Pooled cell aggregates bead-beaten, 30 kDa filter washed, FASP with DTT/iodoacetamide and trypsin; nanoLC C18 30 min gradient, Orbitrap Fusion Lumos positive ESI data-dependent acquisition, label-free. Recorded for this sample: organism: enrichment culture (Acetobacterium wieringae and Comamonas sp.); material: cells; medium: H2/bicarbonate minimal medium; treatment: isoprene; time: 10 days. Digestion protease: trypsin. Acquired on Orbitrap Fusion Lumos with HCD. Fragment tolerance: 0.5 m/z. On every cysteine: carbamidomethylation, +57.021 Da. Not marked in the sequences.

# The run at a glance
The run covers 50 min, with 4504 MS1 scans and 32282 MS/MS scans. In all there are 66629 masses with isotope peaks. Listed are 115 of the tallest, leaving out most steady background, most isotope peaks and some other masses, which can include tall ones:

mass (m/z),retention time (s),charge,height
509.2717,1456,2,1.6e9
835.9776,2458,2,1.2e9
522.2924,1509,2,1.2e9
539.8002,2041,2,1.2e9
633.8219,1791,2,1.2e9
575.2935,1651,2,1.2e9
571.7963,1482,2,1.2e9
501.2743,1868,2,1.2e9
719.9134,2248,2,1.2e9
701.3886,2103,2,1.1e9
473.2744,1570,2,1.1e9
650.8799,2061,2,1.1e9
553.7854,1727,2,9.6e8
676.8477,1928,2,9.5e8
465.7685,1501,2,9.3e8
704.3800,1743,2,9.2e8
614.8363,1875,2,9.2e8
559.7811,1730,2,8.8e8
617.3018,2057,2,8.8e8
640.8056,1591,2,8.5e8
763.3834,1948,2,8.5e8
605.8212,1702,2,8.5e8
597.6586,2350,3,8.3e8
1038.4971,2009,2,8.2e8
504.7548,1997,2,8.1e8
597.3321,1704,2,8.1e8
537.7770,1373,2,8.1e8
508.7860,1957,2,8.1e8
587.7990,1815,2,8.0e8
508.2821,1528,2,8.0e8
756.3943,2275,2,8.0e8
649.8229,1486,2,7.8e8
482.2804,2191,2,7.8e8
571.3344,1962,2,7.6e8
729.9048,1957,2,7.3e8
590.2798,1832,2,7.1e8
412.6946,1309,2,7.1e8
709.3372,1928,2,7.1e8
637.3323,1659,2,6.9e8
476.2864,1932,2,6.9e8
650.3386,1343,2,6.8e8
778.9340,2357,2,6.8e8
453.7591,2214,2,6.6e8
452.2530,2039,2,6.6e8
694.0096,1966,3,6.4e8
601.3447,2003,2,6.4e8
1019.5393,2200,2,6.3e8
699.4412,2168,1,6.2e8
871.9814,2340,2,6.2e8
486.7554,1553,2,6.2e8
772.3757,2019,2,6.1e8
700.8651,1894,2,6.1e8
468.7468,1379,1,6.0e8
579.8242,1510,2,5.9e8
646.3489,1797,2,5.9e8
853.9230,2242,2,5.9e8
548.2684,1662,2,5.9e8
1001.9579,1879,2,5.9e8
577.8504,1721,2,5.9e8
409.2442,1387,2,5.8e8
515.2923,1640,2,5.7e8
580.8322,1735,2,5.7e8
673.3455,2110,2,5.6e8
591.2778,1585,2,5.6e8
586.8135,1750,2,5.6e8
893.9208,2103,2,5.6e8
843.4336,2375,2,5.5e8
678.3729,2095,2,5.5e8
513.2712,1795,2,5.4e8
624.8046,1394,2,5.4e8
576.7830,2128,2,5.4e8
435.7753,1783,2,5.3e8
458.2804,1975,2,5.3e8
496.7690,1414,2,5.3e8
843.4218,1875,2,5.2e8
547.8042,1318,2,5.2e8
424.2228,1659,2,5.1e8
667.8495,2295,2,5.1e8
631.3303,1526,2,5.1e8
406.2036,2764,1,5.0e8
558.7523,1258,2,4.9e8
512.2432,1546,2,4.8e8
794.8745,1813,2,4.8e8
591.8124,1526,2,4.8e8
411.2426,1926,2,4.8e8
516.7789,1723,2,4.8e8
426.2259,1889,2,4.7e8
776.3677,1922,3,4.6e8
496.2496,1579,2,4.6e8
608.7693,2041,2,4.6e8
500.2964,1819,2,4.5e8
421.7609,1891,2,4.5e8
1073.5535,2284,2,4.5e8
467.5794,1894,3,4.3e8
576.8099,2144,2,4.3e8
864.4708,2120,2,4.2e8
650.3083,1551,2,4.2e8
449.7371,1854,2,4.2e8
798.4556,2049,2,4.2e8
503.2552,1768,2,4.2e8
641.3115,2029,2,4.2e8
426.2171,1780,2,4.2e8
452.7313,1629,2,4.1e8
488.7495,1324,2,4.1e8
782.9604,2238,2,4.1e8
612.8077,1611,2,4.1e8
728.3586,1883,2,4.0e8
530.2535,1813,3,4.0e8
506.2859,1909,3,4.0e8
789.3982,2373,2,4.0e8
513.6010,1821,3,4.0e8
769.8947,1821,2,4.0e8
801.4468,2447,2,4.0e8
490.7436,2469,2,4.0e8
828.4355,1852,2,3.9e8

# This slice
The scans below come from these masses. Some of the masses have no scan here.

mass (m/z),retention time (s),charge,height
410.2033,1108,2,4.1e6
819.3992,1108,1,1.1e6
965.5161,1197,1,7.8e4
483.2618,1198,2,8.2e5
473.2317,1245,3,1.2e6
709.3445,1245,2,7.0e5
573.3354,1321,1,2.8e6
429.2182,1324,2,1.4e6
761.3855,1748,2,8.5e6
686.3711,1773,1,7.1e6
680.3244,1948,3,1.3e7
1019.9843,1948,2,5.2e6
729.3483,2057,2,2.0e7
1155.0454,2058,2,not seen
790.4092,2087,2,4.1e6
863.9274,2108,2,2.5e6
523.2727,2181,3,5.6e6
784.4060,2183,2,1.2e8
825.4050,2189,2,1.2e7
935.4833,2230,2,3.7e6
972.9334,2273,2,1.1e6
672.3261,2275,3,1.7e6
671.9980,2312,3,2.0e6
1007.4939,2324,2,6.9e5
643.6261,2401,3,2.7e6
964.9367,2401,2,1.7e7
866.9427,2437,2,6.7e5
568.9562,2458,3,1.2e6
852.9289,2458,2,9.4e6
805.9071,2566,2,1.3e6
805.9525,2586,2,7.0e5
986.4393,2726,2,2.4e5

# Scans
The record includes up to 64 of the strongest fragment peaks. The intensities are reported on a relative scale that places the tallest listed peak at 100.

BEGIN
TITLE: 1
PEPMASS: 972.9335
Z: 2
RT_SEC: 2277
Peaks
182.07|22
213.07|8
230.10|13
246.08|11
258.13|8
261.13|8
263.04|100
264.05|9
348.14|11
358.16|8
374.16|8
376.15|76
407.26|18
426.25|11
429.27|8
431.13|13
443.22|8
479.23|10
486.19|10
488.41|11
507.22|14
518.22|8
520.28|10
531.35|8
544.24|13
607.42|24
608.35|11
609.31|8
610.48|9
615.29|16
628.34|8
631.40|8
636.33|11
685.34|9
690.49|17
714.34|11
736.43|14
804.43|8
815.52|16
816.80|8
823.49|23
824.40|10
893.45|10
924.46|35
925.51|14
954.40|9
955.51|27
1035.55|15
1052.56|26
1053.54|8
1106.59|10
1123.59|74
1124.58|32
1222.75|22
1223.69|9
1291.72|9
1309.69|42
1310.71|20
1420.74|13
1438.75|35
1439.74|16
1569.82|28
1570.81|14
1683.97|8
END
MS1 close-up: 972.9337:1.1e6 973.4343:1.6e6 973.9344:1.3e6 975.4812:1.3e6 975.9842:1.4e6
Proposed peptides:
  DM[Oxidation]IMESVAQTSESLMEK (99%)
Peaks accounted for: y3 = 407.26, y4 = 520.28, y5 = 607.42, y6 = 736.43, y7 = 823.49, y8 = 924.46, y9 = 1052.56, y10 = 1123.59, y11 = 1222.75, y12 = 1309.69, y13 = 1438.75, y14 = 1569.82, b2 = 263.04, b3 = 376.15, b4 = 507.22, b5 = 636.33, b8 = 893.45, y2-H2O = 258.13, y9-NH3 = 1035.55, y10-NH3 = 1106.59, y12-H2O = 1291.72, y13-H2O = 1420.74, b2-NH3 = 246.08, b3-H2O = 358.16, b7-H2O = 804.43, a3 = 348.14, a4 = 479.23, y7 M+1 = 824.40, y8 M+1 = 925.51, y9 M+1 = 1053.54, y10 M+1 = 1124.58, y11 M+1 = 1223.69, y12 M+1 = 1310.71, y13 M+1 = 1439.74, y14 M+1 = 1570.81

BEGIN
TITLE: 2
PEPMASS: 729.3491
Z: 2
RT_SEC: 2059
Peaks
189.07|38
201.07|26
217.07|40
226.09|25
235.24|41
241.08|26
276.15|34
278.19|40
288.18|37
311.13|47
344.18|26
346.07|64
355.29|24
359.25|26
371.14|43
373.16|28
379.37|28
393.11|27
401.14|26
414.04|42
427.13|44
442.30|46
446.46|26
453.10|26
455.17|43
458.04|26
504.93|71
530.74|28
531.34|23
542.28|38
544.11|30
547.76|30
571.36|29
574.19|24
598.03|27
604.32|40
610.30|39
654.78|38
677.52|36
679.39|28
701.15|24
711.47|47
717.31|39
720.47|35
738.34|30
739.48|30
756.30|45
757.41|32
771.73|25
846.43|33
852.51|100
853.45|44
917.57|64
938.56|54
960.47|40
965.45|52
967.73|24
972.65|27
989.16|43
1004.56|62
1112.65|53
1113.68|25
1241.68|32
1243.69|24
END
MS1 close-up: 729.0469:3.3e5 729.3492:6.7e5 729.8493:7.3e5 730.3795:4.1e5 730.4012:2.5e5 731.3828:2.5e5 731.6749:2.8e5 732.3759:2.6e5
Proposed peptides:
  SEEFLNEYSLAR (99%)
Peaks accounted for: y3 = 359.25, y4 = 446.46, y6 = 738.34, y7 = 852.51, y8 = 965.45, y9 = 1112.65, y10 = 1241.68, b2 = 217.07, b3 = 346.07, a2 = 189.07, precursor-H2O++ = 720.47, y7 M+1 = 853.45, y9 M+1 = 1113.68

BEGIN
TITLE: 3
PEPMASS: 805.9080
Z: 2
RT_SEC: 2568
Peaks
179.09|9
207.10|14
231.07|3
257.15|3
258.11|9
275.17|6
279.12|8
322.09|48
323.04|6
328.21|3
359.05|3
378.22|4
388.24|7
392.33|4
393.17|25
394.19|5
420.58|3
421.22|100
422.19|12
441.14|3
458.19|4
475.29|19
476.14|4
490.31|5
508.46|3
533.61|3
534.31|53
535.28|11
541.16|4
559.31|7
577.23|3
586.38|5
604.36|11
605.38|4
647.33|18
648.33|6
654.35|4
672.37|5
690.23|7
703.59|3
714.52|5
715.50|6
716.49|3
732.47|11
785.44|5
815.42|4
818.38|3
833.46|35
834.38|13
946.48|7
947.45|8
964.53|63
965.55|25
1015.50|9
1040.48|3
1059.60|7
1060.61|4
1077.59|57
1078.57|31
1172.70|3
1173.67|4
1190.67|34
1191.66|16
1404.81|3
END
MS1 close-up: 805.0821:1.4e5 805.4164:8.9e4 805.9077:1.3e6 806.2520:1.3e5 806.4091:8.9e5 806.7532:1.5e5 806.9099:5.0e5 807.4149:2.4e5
Proposed peptides:
  [Carbamyl]-YDVLIMTQESLQK (90%)
Peaks accounted for: y2 = 275.17, y3 = 388.24, y4 = 475.29, y5 = 604.36, y6 = 732.47, y7 = 833.46, y8 = 964.53, y9 = 1077.59, y10 = 1190.67, y12 = 1404.81, b1 = 207.10, b2 = 322.09, b3 = 421.22, b4 = 534.31, b5 = 647.33, y2-H2O = 257.15, y2-NH3 = 258.11, y4-NH3 = 458.19, y5-H2O = 586.38, y6-H2O = 714.52, y7-H2O = 815.42, y8-H2O = 946.48, y8-NH3 = 947.45, y9-H2O = 1059.60, y10-H2O = 1172.70, y10-NH3 = 1173.67, a1 = 179.09, a3 = 393.17, b3 M+1 = 422.19, y4 M+1 = 476.14, b4 M+1 = 535.28, y5 M+1 = 605.38, b5 M+1 = 648.33, y7 M+1 = 834.38, y8 M+1 = 965.55, y9 M+1 = 1078.57, y10 M+1 = 1191.66

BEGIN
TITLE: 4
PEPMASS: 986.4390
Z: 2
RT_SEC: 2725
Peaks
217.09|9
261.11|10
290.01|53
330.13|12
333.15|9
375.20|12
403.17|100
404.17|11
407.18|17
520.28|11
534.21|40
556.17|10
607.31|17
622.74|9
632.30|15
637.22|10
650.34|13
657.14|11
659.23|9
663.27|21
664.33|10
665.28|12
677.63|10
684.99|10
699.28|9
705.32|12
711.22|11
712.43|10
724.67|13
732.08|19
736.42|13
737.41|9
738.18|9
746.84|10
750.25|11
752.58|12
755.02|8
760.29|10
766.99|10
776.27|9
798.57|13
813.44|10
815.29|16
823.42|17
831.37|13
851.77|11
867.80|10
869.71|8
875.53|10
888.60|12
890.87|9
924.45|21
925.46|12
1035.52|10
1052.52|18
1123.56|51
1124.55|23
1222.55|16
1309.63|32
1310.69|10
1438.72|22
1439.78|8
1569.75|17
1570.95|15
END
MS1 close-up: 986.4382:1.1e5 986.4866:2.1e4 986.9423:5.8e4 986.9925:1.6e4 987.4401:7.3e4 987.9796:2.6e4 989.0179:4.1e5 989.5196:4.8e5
Relative to scan 1, the neutral mass is about 27.01 Da heavier. Shared peaks include scan 1's y7, y8, y9, y10, y11, y12, y13 and y14. Moved by the same mass: scan 1's b2 to 290.01, b3 to 403.17, b4 to 534.21, b5 to 663.27.
Proposed peptides:
  [Carbamyl]-DMIMESVAQTSESLMEK (90%)
Peaks accounted for: y3 = 407.18, y4 = 520.28, y5 = 607.31, y6 = 736.42, y7 = 823.42, y8 = 924.45, y9 = 1052.52, y10 = 1123.56, y11 = 1222.55, y12 = 1309.63, y13 = 1438.72, y14 = 1569.75, b2 = 290.01, b3 = 403.17, b4 = 534.21, b5 = 663.27, b6 = 750.25, y9-NH3 = 1035.52, b7-H2O = 831.37, a3 = 375.20, b3 M+1 = 404.17, b5 M+1 = 664.33, y8 M+1 = 925.46, y10 M+1 = 1124.55, y12 M+1 = 1310.69, y13 M+1 = 1439.78, y14 M+1 = 1570.95

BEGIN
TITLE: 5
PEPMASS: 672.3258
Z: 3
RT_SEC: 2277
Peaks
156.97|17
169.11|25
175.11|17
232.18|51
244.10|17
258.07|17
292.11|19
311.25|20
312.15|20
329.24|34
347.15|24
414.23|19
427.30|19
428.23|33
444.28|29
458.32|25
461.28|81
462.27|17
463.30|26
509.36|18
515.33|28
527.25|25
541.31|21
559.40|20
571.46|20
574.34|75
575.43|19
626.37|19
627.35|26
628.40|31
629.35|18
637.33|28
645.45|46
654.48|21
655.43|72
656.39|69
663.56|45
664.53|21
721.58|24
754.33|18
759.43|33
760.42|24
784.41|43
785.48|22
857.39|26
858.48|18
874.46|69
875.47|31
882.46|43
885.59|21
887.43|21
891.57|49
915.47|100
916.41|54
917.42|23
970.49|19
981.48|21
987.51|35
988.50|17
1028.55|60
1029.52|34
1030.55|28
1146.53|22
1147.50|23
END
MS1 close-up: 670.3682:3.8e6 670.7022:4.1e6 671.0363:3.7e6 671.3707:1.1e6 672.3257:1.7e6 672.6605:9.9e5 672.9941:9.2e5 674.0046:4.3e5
Proposed peptides:
  DPIHYTGMILDNALNN[Deamidated]GR (98%)
Peaks accounted for: y1 = 175.11, y2 = 232.18, y3 = 347.15, y4 = 461.28, y5 = 574.34, y6 = 645.45, y7 = 759.43, y8 = 874.46, y9 = 987.51, b4 = 463.30, b5 = 626.37, b7 = 784.41, b8 = 915.47, b8++ = 458.32, b9 = 1028.55, b10++ = 571.46, b13++ = 721.58, y3-H2O = 329.24, y4-NH3 = 444.28, y6-H2O = 627.35, y8-NH3 = 857.39, y9-NH3 = 970.49, a8 = 887.43, y4 M+1 = 462.27, y5 M+1 = 575.43, b7 M+1 = 785.48, y8-NH3 M+1 = 858.48, y8 M+1 = 875.47, b8 M+1 = 916.41, y9 M+1 = 988.50, b9 M+1 = 1029.52

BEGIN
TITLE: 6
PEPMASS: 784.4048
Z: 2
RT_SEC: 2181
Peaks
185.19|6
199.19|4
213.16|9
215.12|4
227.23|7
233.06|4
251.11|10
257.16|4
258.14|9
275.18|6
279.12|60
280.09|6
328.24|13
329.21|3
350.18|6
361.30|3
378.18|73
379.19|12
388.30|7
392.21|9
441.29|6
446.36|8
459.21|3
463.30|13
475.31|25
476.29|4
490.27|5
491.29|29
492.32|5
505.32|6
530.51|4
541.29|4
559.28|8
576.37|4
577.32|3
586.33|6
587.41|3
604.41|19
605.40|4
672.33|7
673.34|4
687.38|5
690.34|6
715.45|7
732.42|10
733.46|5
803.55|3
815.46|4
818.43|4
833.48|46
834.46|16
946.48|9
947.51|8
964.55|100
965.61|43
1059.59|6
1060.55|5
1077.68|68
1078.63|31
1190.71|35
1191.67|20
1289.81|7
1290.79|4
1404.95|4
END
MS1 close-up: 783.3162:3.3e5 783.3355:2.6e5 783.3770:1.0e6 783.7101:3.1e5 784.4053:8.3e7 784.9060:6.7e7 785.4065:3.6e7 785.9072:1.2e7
Compared with scan 3, the neutral mass is about 43.01 Da lighter. Recurring here: that scan's y2, y3, y4, y6, y7, y8, y9 and y10. Moved by the same mass: scan 3's b2 to 279.12, b3 to 378.18, b4 to 491.29.
Proposed peptides:
  YDVLIMTQESLQK (99%)
Peaks accounted for: y2 = 275.18, y3 = 388.30, y4 = 475.31, y6 = 732.42, y7 = 833.48, y8 = 964.55, y9 = 1077.68, y10 = 1190.71, y11 = 1289.81, b2 = 279.12, b3 = 378.18, b4 = 491.29, y2-H2O = 257.16, y2-NH3 = 258.14, y6-NH3 = 715.45, y7-H2O = 815.46, y9-H2O = 1059.59, b7-H2O = 818.43, a2 = 251.11, a3 = 350.18, a4 = 463.30, a5 = 576.37, y5 or b5 = 604.41, b8-H2O or y8-H2O = 946.48, b3 M+1 = 379.19, y4 M+1 = 476.29, b4 M+1 = 492.32, y6 M+1 = 733.46, y7 M+1 = 834.46, y8 M+1 = 965.61, y9 M+1 = 1078.63, y10 M+1 = 1191.67, y11 M+1 = 1290.79

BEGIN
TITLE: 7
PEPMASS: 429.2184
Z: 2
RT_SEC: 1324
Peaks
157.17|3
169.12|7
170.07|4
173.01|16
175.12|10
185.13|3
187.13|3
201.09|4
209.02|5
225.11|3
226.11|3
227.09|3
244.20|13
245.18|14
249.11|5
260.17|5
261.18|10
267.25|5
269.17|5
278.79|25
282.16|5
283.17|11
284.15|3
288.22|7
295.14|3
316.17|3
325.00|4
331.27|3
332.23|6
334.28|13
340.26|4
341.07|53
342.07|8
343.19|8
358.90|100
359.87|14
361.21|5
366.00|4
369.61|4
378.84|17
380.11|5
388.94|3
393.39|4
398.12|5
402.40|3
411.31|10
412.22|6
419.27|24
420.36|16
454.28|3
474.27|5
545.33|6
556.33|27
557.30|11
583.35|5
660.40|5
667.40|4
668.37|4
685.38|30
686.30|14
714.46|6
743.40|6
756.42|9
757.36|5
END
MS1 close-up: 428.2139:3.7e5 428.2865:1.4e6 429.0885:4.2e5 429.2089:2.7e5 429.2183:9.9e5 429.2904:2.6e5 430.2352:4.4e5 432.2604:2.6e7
Proposed peptides:
  TAEHMIR (99%)
Peaks accounted for: y1 = 175.12, y2 = 288.22, y3 = 419.27, y4 = 556.33, y4++ = 278.79, y5 = 685.38, y6 = 756.42, y6++ = 378.84, b2 = 173.01, y1-H2O = 157.17, y5-H2O = 667.40, y5-H2O++ = 334.28, y4 M+1 = 557.30, y5 M+1 = 686.30, y6 M+1 = 757.36

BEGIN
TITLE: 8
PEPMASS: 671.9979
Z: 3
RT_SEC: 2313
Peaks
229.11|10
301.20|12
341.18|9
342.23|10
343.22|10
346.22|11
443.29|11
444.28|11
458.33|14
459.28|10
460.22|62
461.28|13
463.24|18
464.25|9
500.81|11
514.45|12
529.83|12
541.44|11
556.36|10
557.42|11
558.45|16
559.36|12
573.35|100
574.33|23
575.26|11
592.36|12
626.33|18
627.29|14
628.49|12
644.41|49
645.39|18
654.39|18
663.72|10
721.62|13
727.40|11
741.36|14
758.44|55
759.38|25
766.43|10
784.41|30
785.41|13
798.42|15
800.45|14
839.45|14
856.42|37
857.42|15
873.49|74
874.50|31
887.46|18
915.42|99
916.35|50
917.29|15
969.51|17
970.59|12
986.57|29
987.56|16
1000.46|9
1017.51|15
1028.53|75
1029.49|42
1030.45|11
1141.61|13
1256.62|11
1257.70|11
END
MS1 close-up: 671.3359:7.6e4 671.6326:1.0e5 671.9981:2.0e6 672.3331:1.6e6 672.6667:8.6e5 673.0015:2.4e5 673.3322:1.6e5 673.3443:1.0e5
Compared with scan 5, this peptide measures about 0.98 Da lighter. The peaks in common include scan 5's b4, b5, b7, b8, b8++, b9 and b13++.
Proposed peptides:
  DPIHYTGMILDNALNNGR (99%)
Peaks accounted for: y3 = 346.22, y4 = 460.22, y5 = 573.35, y6 = 644.41, y7 = 758.44, y8 = 873.49, y9 = 986.57, b4 = 463.24, b5 = 626.33, b6 = 727.40, b7 = 784.41, b8 = 915.42, b8++ = 458.33, b9 = 1028.53, b10 = 1141.61, b11 = 1256.62, b13++ = 721.62, y4-NH3 = 443.29, y5-NH3 = 556.36, y7-NH3 = 741.36, y8-NH3 = 856.42, y9-NH3 = 969.51, y10-H2O++ = 541.44, b7-H2O = 766.43, a8 = 887.46, y4 M+1 = 461.28, y5 M+1 = 574.33, y6 M+1 = 645.39, y7 M+1 = 759.38, b7 M+1 = 785.41, y8-NH3 M+1 = 857.42, y8 M+1 = 874.50, b8 M+1 = 916.35, y9-NH3 M+1 = 970.59, y9 M+1 = 987.56, b9 M+1 = 1029.49, b11 M+1 = 1257.70

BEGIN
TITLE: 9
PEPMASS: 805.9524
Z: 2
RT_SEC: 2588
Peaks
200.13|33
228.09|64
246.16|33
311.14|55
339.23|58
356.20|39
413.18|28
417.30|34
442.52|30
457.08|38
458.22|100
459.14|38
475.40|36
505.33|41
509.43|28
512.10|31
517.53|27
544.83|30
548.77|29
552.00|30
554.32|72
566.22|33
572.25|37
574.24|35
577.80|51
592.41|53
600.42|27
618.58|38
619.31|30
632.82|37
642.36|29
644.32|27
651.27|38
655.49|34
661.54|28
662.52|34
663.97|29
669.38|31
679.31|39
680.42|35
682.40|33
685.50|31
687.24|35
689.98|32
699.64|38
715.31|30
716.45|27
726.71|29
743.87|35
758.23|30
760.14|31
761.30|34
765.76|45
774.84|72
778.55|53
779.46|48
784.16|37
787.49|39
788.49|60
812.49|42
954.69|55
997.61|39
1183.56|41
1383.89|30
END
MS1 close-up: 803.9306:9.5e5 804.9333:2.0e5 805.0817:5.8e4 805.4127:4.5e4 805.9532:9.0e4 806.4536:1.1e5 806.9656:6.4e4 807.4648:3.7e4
Proposed peptides:
  NLSIEEILQLPDVK (65%)
Peaks accounted for: y2 = 246.16, y4 = 458.22, y7 = 812.49, y10 = 1183.56, y10++ = 592.41, y12 = 1383.89, b2 = 228.09, a2 = 200.13, y4 M+1 = 459.14

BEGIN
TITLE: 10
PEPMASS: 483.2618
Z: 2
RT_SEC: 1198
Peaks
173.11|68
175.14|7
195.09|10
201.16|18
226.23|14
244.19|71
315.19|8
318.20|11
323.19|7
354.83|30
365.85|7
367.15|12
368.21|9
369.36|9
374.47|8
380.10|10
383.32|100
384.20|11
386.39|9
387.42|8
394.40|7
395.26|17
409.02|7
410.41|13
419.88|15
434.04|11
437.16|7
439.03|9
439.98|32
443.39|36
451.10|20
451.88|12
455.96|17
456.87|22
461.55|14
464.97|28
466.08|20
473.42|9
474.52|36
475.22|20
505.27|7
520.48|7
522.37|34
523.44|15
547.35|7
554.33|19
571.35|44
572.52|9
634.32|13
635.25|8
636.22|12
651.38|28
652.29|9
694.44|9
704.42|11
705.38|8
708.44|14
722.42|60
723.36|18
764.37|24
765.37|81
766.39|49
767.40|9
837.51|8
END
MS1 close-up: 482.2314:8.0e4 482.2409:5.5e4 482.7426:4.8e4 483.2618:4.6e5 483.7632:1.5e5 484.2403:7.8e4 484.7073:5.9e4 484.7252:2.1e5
Proposed peptides:
  SLGHQGAAPK (99%)
Peaks accounted for: y2 = 244.19, y3 = 315.19, y4 = 386.39, y5 = 443.39, y6 = 571.35, y7 = 708.44, y7++ = 354.83, y8 = 765.37, y8++ = 383.32, y9++ = 439.98, b2 = 201.16, b4 = 395.26, b7 = 651.38, b8 = 722.42, y2-H2O = 226.23, y6-NH3 = 554.33, b5-H2O = 505.27, b7-NH3 = 634.32, b8-H2O = 704.42, a2 = 173.11, a8 = 694.44, precursor-H2O++ = 474.52, y6 M+1 = 572.52, b7 M+1 = 652.29, b8 M+1 = 723.36, y8 M+1 = 766.39

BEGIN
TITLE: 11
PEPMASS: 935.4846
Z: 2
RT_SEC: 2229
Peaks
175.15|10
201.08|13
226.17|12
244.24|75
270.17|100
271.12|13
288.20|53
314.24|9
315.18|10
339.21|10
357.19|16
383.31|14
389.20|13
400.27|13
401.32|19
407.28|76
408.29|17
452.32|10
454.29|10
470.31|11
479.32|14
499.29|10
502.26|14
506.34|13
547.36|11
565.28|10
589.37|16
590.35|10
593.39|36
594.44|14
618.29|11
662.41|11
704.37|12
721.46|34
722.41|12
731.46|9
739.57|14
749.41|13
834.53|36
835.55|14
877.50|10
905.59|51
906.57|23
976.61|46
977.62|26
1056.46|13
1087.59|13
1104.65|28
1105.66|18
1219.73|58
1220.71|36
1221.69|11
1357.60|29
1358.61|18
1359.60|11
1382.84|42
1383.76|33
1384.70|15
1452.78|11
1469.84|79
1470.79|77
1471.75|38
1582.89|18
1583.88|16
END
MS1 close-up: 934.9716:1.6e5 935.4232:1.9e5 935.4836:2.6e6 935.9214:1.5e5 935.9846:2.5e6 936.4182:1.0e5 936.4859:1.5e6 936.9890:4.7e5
Proposed peptides:
  SSILSYDQAALQSVYPK (99%)
Peaks accounted for: y2 = 244.24, y3 = 407.28, y4 = 506.34, y5 = 593.39, y6 = 721.46, y7 = 834.53, y8 = 905.59, y9 = 976.61, y10 = 1104.65, y11 = 1219.73, y12 = 1382.84, y13 = 1469.84, y14 = 1582.89, b2 = 175.15, b3 = 288.20, b4 = 401.32, y2-H2O = 226.17, y3-H2O = 389.20, y6-NH3 = 704.37, y13-NH3 = 1452.78, b3-H2O = 270.17, b4-H2O = 383.31, b5-H2O = 470.31, b7-NH3 = 749.41, b8-NH3 = 877.50, y3 M+1 = 408.29, y5 M+1 = 594.44, y6 M+1 = 722.41, y7 M+1 = 835.55, y8 M+1 = 906.57, y9 M+1 = 977.62, y10 M+1 = 1105.66, y11 M+1 = 1220.71, y12 M+1 = 1383.76, y13 M+1 = 1470.79, y14 M+1 = 1583.88

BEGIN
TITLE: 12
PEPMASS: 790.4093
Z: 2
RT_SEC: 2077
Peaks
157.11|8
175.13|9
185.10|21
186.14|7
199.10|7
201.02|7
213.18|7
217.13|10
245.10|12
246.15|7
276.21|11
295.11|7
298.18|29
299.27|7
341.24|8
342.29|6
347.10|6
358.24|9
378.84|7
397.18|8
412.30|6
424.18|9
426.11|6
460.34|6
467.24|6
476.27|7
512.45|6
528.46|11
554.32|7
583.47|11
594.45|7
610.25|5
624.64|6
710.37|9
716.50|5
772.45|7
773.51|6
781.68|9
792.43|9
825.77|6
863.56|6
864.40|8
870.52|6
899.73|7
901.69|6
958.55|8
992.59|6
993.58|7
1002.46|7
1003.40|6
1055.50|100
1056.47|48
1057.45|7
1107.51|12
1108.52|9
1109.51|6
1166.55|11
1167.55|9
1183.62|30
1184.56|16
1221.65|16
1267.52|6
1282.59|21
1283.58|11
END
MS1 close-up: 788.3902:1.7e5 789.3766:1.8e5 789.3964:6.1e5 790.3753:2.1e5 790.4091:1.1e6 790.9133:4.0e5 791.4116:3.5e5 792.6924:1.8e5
Proposed peptides:
  ALIVQPTFNEYER (99%)
Peaks accounted for: y1 = 175.13, y3 = 467.24, y5 = 710.37, y7 = 958.55, y8 = 1055.50, y8++ = 528.46, y9 = 1183.62, y10 = 1282.59, b2 = 185.10, b3 = 298.18, b4 = 397.18, b8 = 870.52, y9-NH3 = 1166.55, y9-H2O++ = 583.47, a6 = 594.45, a2 or y1-H2O = 157.11, precursor-H2O++ = 781.68, y8 M+1 = 1056.47, y9-NH3 M+1 = 1167.55, y9 M+1 = 1184.56, y10 M+1 = 1283.58

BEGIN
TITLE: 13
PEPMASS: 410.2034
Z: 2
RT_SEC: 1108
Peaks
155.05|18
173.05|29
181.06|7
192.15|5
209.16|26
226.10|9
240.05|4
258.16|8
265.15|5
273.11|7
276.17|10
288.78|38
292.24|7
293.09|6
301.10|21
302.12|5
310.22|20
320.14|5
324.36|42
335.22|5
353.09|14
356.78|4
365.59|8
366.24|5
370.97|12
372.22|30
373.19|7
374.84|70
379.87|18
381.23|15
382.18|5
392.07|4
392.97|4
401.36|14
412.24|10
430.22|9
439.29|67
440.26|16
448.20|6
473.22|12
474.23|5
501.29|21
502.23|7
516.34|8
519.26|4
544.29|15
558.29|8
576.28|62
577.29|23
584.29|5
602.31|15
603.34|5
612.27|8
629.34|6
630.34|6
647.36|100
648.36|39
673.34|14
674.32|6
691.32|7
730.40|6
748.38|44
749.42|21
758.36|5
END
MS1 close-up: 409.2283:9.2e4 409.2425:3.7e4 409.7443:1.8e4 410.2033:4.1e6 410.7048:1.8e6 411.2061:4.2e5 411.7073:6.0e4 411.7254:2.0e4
Proposed peptides:
  ATAHYEK (95%)
Peaks accounted for: y2 = 276.17, y3 = 439.29, y4 = 576.28, y4++ = 288.78, y5 = 647.36, y5++ = 324.36, y6 = 748.38, y6++ = 374.84, b2 = 173.05, b4 = 381.23, b5 = 544.29, b6 = 673.34, y2-H2O = 258.16, y4-H2O = 558.29, y5-H2O = 629.34, y6-H2O = 730.40, b2-H2O = 155.05, b3-H2O = 226.10, precursor-H2O++ = 401.36, b4 M+1 = 382.18, y3 M+1 = 440.26, y4 M+1 = 577.29, y5 M+1 = 648.36, b6 M+1 = 674.32, y6 M+1 = 749.42

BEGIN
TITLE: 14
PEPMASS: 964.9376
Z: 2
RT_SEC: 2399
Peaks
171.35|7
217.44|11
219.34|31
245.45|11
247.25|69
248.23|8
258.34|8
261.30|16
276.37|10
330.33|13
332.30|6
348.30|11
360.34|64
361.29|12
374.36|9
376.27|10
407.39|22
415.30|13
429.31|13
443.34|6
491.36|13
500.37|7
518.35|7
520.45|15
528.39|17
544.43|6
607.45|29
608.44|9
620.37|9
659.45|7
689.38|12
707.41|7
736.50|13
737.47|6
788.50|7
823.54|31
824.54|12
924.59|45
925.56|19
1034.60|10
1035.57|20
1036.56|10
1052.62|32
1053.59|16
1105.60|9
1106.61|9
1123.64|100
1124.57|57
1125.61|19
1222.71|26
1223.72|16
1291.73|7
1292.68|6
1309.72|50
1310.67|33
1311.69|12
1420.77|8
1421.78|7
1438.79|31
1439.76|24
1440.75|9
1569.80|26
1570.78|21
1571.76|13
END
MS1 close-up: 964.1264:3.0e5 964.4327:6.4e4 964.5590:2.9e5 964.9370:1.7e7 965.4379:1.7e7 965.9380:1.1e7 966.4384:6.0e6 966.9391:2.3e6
Relative to scan 1, the neutral mass is about 15.99 Da lighter. Shared peaks include that scan's y7, y8, y9, y10, y11, y12, y13 and y14. Moved by the same mass: scan 1's b2 to 247.25, b3 to 360.34, b4 to 491.36, b5 to 620.37.
Proposed peptides:
  DMIMESVAQTSESLMEK (99%)
Peaks accounted for: y2 = 276.37, y3 = 407.39, y4 = 520.45, y5 = 607.45, y6 = 736.50, y7 = 823.54, y8 = 924.59, y9 = 1052.62, y10 = 1123.64, y11 = 1222.71, y12 = 1309.72, y13 = 1438.79, y14 = 1569.80, b2 = 247.25, b3 = 360.34, b4 = 491.36, b5 = 620.37, b6 = 707.41, y2-H2O = 258.34, y9-H2O = 1034.60, y9-NH3 = 1035.57, y10-H2O = 1105.60, y12-H2O = 1291.73, y13-H2O = 1420.77, b6-H2O = 689.38, b7-H2O = 788.50, a2 = 219.34, a3 = 332.30, b3 M+1 = 361.29, y5 M+1 = 608.44, y6 M+1 = 737.47, y7 M+1 = 824.54, y8 M+1 = 925.56, y9-NH3 M+1 = 1036.56, y9 M+1 = 1053.59, y10 M+1 = 1124.57, y11 M+1 = 1223.72, y12 M+1 = 1310.67, y13 M+1 = 1439.76, y14 M+1 = 1570.78

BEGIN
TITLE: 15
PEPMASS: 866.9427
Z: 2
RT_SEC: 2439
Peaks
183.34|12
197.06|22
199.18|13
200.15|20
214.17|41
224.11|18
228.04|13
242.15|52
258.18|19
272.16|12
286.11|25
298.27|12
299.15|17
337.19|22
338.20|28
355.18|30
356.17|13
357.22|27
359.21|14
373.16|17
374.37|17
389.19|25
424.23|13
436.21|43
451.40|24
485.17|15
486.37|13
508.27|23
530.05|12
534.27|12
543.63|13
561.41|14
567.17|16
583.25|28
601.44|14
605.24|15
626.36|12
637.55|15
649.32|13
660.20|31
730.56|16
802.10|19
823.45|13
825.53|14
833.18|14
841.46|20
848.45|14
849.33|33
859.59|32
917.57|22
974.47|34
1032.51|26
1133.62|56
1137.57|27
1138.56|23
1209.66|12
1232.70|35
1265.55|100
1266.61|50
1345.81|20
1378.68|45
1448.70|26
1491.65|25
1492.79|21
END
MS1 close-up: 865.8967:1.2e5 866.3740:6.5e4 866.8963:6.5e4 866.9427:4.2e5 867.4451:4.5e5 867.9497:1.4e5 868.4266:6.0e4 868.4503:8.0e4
Proposed peptides:
  QILLGAYDEFFTTSK (99%)
Peaks accounted for: y4 = 436.21, y5 = 583.25, y7 = 859.59, y8 = 974.47, y9 = 1137.57, y11 = 1265.55, y12 = 1378.68, y13 = 1491.65, b2 = 242.15, b3 = 355.18, b2-H2O = 224.11, b3-H2O = 337.19, b3-NH3 = 338.20, b4-NH3 = 451.40, b5-NH3 = 508.27, a2 = 214.17, y9 M+1 = 1138.56, y11 M+1 = 1266.61, y13 M+1 = 1492.79

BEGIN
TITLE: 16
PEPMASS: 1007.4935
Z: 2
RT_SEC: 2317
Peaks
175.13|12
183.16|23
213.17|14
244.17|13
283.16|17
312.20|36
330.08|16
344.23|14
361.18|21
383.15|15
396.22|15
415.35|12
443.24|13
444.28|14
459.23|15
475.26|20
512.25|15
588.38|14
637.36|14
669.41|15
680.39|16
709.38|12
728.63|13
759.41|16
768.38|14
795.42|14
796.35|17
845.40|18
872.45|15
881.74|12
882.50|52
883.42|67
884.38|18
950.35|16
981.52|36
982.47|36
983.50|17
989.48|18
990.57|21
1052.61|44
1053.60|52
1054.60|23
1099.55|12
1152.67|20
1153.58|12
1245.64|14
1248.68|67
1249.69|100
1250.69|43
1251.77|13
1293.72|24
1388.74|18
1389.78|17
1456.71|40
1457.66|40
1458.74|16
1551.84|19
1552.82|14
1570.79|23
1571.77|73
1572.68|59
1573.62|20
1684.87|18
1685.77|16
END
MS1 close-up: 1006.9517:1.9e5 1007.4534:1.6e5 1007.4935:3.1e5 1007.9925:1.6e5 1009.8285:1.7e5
Proposed peptides:
  DPIHYTGMILDNALNNGR (90%)
Peaks accounted for: y1 = 175.13, y10 = 1099.55, y13 = 1388.74, y14 = 1551.84, b2 = 213.17, y4-NH3 = 443.24, b6-H2O = 709.38, y13 M+1 = 1389.78, y14 M+1 = 1552.82

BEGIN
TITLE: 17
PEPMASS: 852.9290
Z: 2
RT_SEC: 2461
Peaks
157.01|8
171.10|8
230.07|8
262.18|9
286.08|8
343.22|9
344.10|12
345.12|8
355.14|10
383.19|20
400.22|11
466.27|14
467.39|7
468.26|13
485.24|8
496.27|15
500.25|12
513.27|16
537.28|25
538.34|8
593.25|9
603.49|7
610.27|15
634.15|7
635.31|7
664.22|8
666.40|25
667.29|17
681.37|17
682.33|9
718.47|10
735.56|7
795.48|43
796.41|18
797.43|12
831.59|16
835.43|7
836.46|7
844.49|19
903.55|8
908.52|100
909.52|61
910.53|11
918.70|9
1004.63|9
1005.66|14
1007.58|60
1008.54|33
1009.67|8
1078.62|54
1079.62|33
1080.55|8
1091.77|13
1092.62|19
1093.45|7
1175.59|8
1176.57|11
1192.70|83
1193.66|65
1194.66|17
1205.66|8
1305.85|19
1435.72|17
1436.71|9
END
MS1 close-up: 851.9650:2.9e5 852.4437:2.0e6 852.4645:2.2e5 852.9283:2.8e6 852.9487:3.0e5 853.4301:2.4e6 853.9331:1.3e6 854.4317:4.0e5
Proposed peptides:
  GLDNLNAVLEEAGFSR (99%)
Peaks accounted for: y2 = 262.18, y4 = 466.27, y5 = 537.28, y6 = 666.40, y7 = 795.48, y8 = 908.52, y9 = 1007.58, y10 = 1078.62, y11 = 1192.70, y12 = 1305.85, b2 = 171.10, b3 = 286.08, b4 = 400.22, b5 = 513.27, y11-NH3 = 1175.59, b4-NH3 = 383.19, b5-NH3 = 496.27, b6-NH3 = 610.27, b7-NH3 = 681.37, a5 = 485.24, y5 M+1 = 538.34, b7-NH3 M+1 = 682.33, y7 M+1 = 796.41, y8 M+1 = 909.52, y9 M+1 = 1008.54, y10 M+1 = 1079.62, y11 M+1 = 1193.66

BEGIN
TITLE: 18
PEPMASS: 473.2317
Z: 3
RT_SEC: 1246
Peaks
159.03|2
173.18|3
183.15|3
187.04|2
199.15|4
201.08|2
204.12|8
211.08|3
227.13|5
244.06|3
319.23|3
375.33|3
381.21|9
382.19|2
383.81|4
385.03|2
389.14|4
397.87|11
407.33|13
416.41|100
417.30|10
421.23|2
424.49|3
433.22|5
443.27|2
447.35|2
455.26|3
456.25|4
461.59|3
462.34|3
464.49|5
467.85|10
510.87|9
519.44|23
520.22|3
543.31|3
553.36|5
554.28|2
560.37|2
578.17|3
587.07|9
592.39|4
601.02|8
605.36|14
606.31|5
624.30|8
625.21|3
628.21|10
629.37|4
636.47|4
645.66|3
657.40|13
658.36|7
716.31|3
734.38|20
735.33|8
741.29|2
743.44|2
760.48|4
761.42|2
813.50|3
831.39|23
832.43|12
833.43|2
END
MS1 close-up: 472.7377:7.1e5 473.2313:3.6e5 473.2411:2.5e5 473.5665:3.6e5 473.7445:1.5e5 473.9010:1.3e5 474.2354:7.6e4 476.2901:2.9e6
Proposed peptides:
  RAEVSNHAGDYAK (99%)
Peaks accounted for: y5 = 553.36, y6 = 624.30, b4 = 456.25, b5 = 543.31, b6 = 657.40, b10++ = 519.44, y11-H2O++ = 587.07, y3 or y7++ = 381.21, b7++ or y11+++ = 397.87, y5 M+1 = 554.28, y6 M+1 = 625.21, b6 M+1 = 658.36

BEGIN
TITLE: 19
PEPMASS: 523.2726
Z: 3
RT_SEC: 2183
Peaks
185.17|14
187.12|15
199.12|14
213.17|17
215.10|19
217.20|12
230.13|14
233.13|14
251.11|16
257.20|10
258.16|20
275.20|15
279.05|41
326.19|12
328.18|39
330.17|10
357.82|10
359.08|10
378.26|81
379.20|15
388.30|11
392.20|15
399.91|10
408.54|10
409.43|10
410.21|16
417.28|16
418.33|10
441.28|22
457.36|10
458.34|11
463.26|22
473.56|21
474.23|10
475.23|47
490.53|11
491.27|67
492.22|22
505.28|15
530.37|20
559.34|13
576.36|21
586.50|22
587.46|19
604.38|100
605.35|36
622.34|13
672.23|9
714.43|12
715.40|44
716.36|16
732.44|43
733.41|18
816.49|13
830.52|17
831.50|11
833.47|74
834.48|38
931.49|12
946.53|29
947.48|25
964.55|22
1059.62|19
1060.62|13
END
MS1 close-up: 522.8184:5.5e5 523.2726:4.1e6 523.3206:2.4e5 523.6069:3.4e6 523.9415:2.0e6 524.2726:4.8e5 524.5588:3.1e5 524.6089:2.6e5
Same neutral mass as scan 6, in a different charge state and at about the same time. Recurring here: that scan's b2, b3, b4, y2, y3, y4, y6 and y7.
Proposed peptides:
  YDVLIMTQESLQK (99%)
Peaks accounted for: y2 = 275.20, y3 = 388.30, y4 = 475.23, y6 = 732.44, y7 = 833.47, y7++ = 417.28, b2 = 279.05, b3 = 378.26, b4 = 491.27, y2-H2O = 257.20, y2-NH3 = 258.16, y4-H2O = 457.36, y4-NH3 = 458.34, y7-NH3 = 816.49, a2 = 251.11, a4 = 463.26, a5 = 576.36, y5 or b5 = 604.38, b8-H2O or y8-H2O = 946.53, y8 or b8 = 964.55, b3 M+1 = 379.20, b4 M+1 = 492.22, y6 M+1 = 733.41, y7 M+1 = 834.48

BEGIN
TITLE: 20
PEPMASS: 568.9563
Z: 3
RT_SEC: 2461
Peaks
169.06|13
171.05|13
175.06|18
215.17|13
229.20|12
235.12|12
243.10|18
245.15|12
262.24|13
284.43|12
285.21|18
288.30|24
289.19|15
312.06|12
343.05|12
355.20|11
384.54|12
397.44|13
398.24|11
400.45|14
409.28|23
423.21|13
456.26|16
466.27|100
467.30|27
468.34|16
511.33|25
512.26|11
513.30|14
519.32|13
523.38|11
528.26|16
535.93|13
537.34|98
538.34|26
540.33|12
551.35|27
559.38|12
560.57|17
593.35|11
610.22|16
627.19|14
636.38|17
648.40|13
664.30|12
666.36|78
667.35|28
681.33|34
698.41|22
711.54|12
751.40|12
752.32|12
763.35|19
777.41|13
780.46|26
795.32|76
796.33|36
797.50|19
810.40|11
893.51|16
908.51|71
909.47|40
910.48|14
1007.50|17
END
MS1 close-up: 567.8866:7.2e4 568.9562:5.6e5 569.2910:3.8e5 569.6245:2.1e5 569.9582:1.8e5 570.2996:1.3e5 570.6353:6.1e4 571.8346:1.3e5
The same neutral mass as scan 17, in a different charge state and at about the same time. The peaks in common include scan 17's b5, y2, y4, y5, y6, y7, y8 and y9.
Proposed peptides:
  GLDNLNAVLEEAGFSR (99%)
Peaks accounted for: y1 = 175.06, y2 = 262.24, y3 = 409.28, y4 = 466.27, y5 = 537.34, y6 = 666.36, y7 = 795.32, y8 = 908.51, y9 = 1007.50, b5 = 513.30, b7 = 698.41, y2-NH3 = 245.15, y5-H2O = 519.32, y6-H2O = 648.40, y7-H2O = 777.41, b7-NH3 = 681.33, y4 M+1 = 467.30, y5 M+1 = 538.34, y6 M+1 = 667.35, y7 M+1 = 796.33, y8 M+1 = 909.47

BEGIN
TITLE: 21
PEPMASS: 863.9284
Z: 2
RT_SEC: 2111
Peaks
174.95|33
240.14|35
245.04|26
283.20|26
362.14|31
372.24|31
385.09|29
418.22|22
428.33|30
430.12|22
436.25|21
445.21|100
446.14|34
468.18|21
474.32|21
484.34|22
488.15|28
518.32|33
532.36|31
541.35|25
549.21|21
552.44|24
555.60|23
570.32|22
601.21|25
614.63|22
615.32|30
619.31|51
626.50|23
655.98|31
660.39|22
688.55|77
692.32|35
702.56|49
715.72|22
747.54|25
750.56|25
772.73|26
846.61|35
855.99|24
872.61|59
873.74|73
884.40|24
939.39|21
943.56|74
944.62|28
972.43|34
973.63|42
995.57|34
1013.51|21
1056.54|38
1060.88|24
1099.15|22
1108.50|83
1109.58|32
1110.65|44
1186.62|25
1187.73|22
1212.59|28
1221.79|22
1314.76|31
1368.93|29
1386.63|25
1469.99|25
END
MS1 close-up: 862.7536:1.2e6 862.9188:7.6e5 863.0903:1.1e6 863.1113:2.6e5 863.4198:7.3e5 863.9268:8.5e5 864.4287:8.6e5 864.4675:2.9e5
Proposed peptides:
  EKTFLLNMMSSPGSGK (99%)
Peaks accounted for: y5 = 445.21, y6 = 532.36, y10 = 995.57, y11 = 1108.50, b7 = 846.61, b2-H2O = 240.14, b4-H2O = 488.15, y7-H2O or b5-H2O = 601.21, y7 or b5 = 619.31, y5 M+1 = 446.14, y11 M+1 = 1109.58

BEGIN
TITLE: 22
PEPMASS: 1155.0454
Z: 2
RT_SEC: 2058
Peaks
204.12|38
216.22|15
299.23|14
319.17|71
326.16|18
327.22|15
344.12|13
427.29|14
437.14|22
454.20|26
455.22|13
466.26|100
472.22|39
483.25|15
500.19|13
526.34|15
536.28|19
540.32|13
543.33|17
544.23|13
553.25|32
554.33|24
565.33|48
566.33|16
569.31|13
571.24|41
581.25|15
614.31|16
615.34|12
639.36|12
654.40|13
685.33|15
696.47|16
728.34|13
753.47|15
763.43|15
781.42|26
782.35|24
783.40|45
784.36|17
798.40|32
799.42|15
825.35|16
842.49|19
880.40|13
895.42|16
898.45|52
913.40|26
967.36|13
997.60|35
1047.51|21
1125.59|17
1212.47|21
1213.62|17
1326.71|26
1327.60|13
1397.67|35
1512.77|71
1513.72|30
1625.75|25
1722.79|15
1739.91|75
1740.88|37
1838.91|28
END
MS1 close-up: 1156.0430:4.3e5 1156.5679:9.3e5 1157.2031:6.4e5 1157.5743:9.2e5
Proposed peptides:
  AGAGSQVNLDANSQVDSMVFNGK (90%)
Peaks accounted for: y2 = 204.12, y7 = 782.35, b5 = 344.12, b6 = 472.22, b7 = 571.24, b8 = 685.33, b9 = 798.40, b10 = 913.40, y8-NH3 = 880.40, y12-H2O++ = 654.40, b5-H2O = 326.16, b6-H2O = 454.20, b7-H2O = 553.25, b9-NH3 = 781.42, b10-H2O = 895.42, b11-NH3 = 967.36, a7 = 543.33, b9 M+1 = 799.42

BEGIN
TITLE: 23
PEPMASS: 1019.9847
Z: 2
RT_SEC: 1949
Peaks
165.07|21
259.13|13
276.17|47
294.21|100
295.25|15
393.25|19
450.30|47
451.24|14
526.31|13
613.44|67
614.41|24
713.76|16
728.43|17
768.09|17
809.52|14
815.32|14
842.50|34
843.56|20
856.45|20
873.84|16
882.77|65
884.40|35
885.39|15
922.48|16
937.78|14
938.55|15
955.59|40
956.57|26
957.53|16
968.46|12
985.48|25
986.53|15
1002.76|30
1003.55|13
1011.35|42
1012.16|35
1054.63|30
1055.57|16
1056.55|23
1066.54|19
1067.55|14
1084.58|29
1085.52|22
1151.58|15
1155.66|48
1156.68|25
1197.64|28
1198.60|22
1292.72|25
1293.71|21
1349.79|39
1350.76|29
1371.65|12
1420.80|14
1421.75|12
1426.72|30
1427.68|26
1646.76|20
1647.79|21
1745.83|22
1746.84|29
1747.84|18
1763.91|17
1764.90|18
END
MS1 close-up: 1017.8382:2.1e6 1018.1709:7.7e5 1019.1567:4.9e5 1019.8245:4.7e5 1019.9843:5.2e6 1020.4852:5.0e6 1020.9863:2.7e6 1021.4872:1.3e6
Proposed peptides:
  FQGGDNAGHTVINDYGVFK (99%)
Peaks accounted for: y2 = 294.21, y3 = 393.25, y4 = 450.30, y5 = 613.44, y6 = 728.43, y7 = 842.50, y8 = 955.59, y9 = 1054.63, y10 = 1155.66, y11 = 1292.72, y12 = 1349.79, y13 = 1420.80, y14++ = 768.09, y17 = 1763.91, y17++ = 882.77, b2 = 276.17, b9 = 884.40, b10 = 985.48, b11 = 1084.58, b12 = 1197.64, b14 = 1426.72, b16 = 1646.76, b17 = 1745.83, y8-NH3 = 938.55, y17-NH3 = 1746.84, b2-NH3 = 259.13, b10-NH3 = 968.46, b11-H2O = 1066.54, a9 = 856.45, a11 = 1056.55, precursor-H2O++ = 1011.35, y4 M+1 = 451.24, y5 M+1 = 614.41, y7 M+1 = 843.56, b9 M+1 = 885.39, y8 M+1 = 956.57, b10 M+1 = 986.53, y9 M+1 = 1055.57, b11 M+1 = 1085.52, y10 M+1 = 1156.68, b12 M+1 = 1198.60, y12 M+1 = 1350.76, y13 M+1 = 1421.75, b14 M+1 = 1427.68, b16 M+1 = 1647.79, y17-NH3 M+1 = 1747.84, y17 M+1 = 1764.90

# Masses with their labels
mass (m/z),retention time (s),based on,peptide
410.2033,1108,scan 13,ATAHYEK
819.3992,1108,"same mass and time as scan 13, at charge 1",ATAHYEK
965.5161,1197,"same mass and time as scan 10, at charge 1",SLGHQGAAPK
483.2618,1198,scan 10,SLGHQGAAPK
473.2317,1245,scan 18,RAEVSNHAGDYAK
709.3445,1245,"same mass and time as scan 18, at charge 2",RAEVSNHAGDYAK
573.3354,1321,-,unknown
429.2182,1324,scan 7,TAEHMIR
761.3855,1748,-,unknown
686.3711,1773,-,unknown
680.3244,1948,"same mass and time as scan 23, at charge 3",FQGGDNAGHTVINDYGVFK
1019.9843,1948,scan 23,FQGGDNAGHTVINDYGVFK
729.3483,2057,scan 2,SEEFLNEYSLAR
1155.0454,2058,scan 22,AGAGSQVNLDANSQVDSMVFNGK
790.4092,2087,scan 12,ALIVQPTFNEYER
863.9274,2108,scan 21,EKTFLLNMMSSPGSGK
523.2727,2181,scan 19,YDVLIMTQESLQK
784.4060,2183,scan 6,YDVLIMTQESLQK
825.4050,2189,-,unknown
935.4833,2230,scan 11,SSILSYDQAALQSVYPK
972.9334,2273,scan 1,DM[Oxidation]IMESVAQTSESLMEK
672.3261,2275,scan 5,DPIHYTGMILDNALNN[Deamidated]GR
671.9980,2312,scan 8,DPIHYTGMILDNALNNGR
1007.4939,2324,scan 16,DPIHYTGMILDNALNNGR
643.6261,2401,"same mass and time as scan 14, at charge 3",DMIMESVAQTSESLMEK
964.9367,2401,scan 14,DMIMESVAQTSESLMEK
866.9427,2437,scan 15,QILLGAYDEFFTTSK
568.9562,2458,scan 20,GLDNLNAVLEEAGFSR
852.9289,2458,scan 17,GLDNLNAVLEEAGFSR
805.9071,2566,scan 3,[Carbamyl]-YDVLIMTQESLQK
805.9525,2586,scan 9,NLSIEEILQLPDVK (uncertain)
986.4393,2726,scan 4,[Carbamyl]-DMIMESVAQTSESLMEK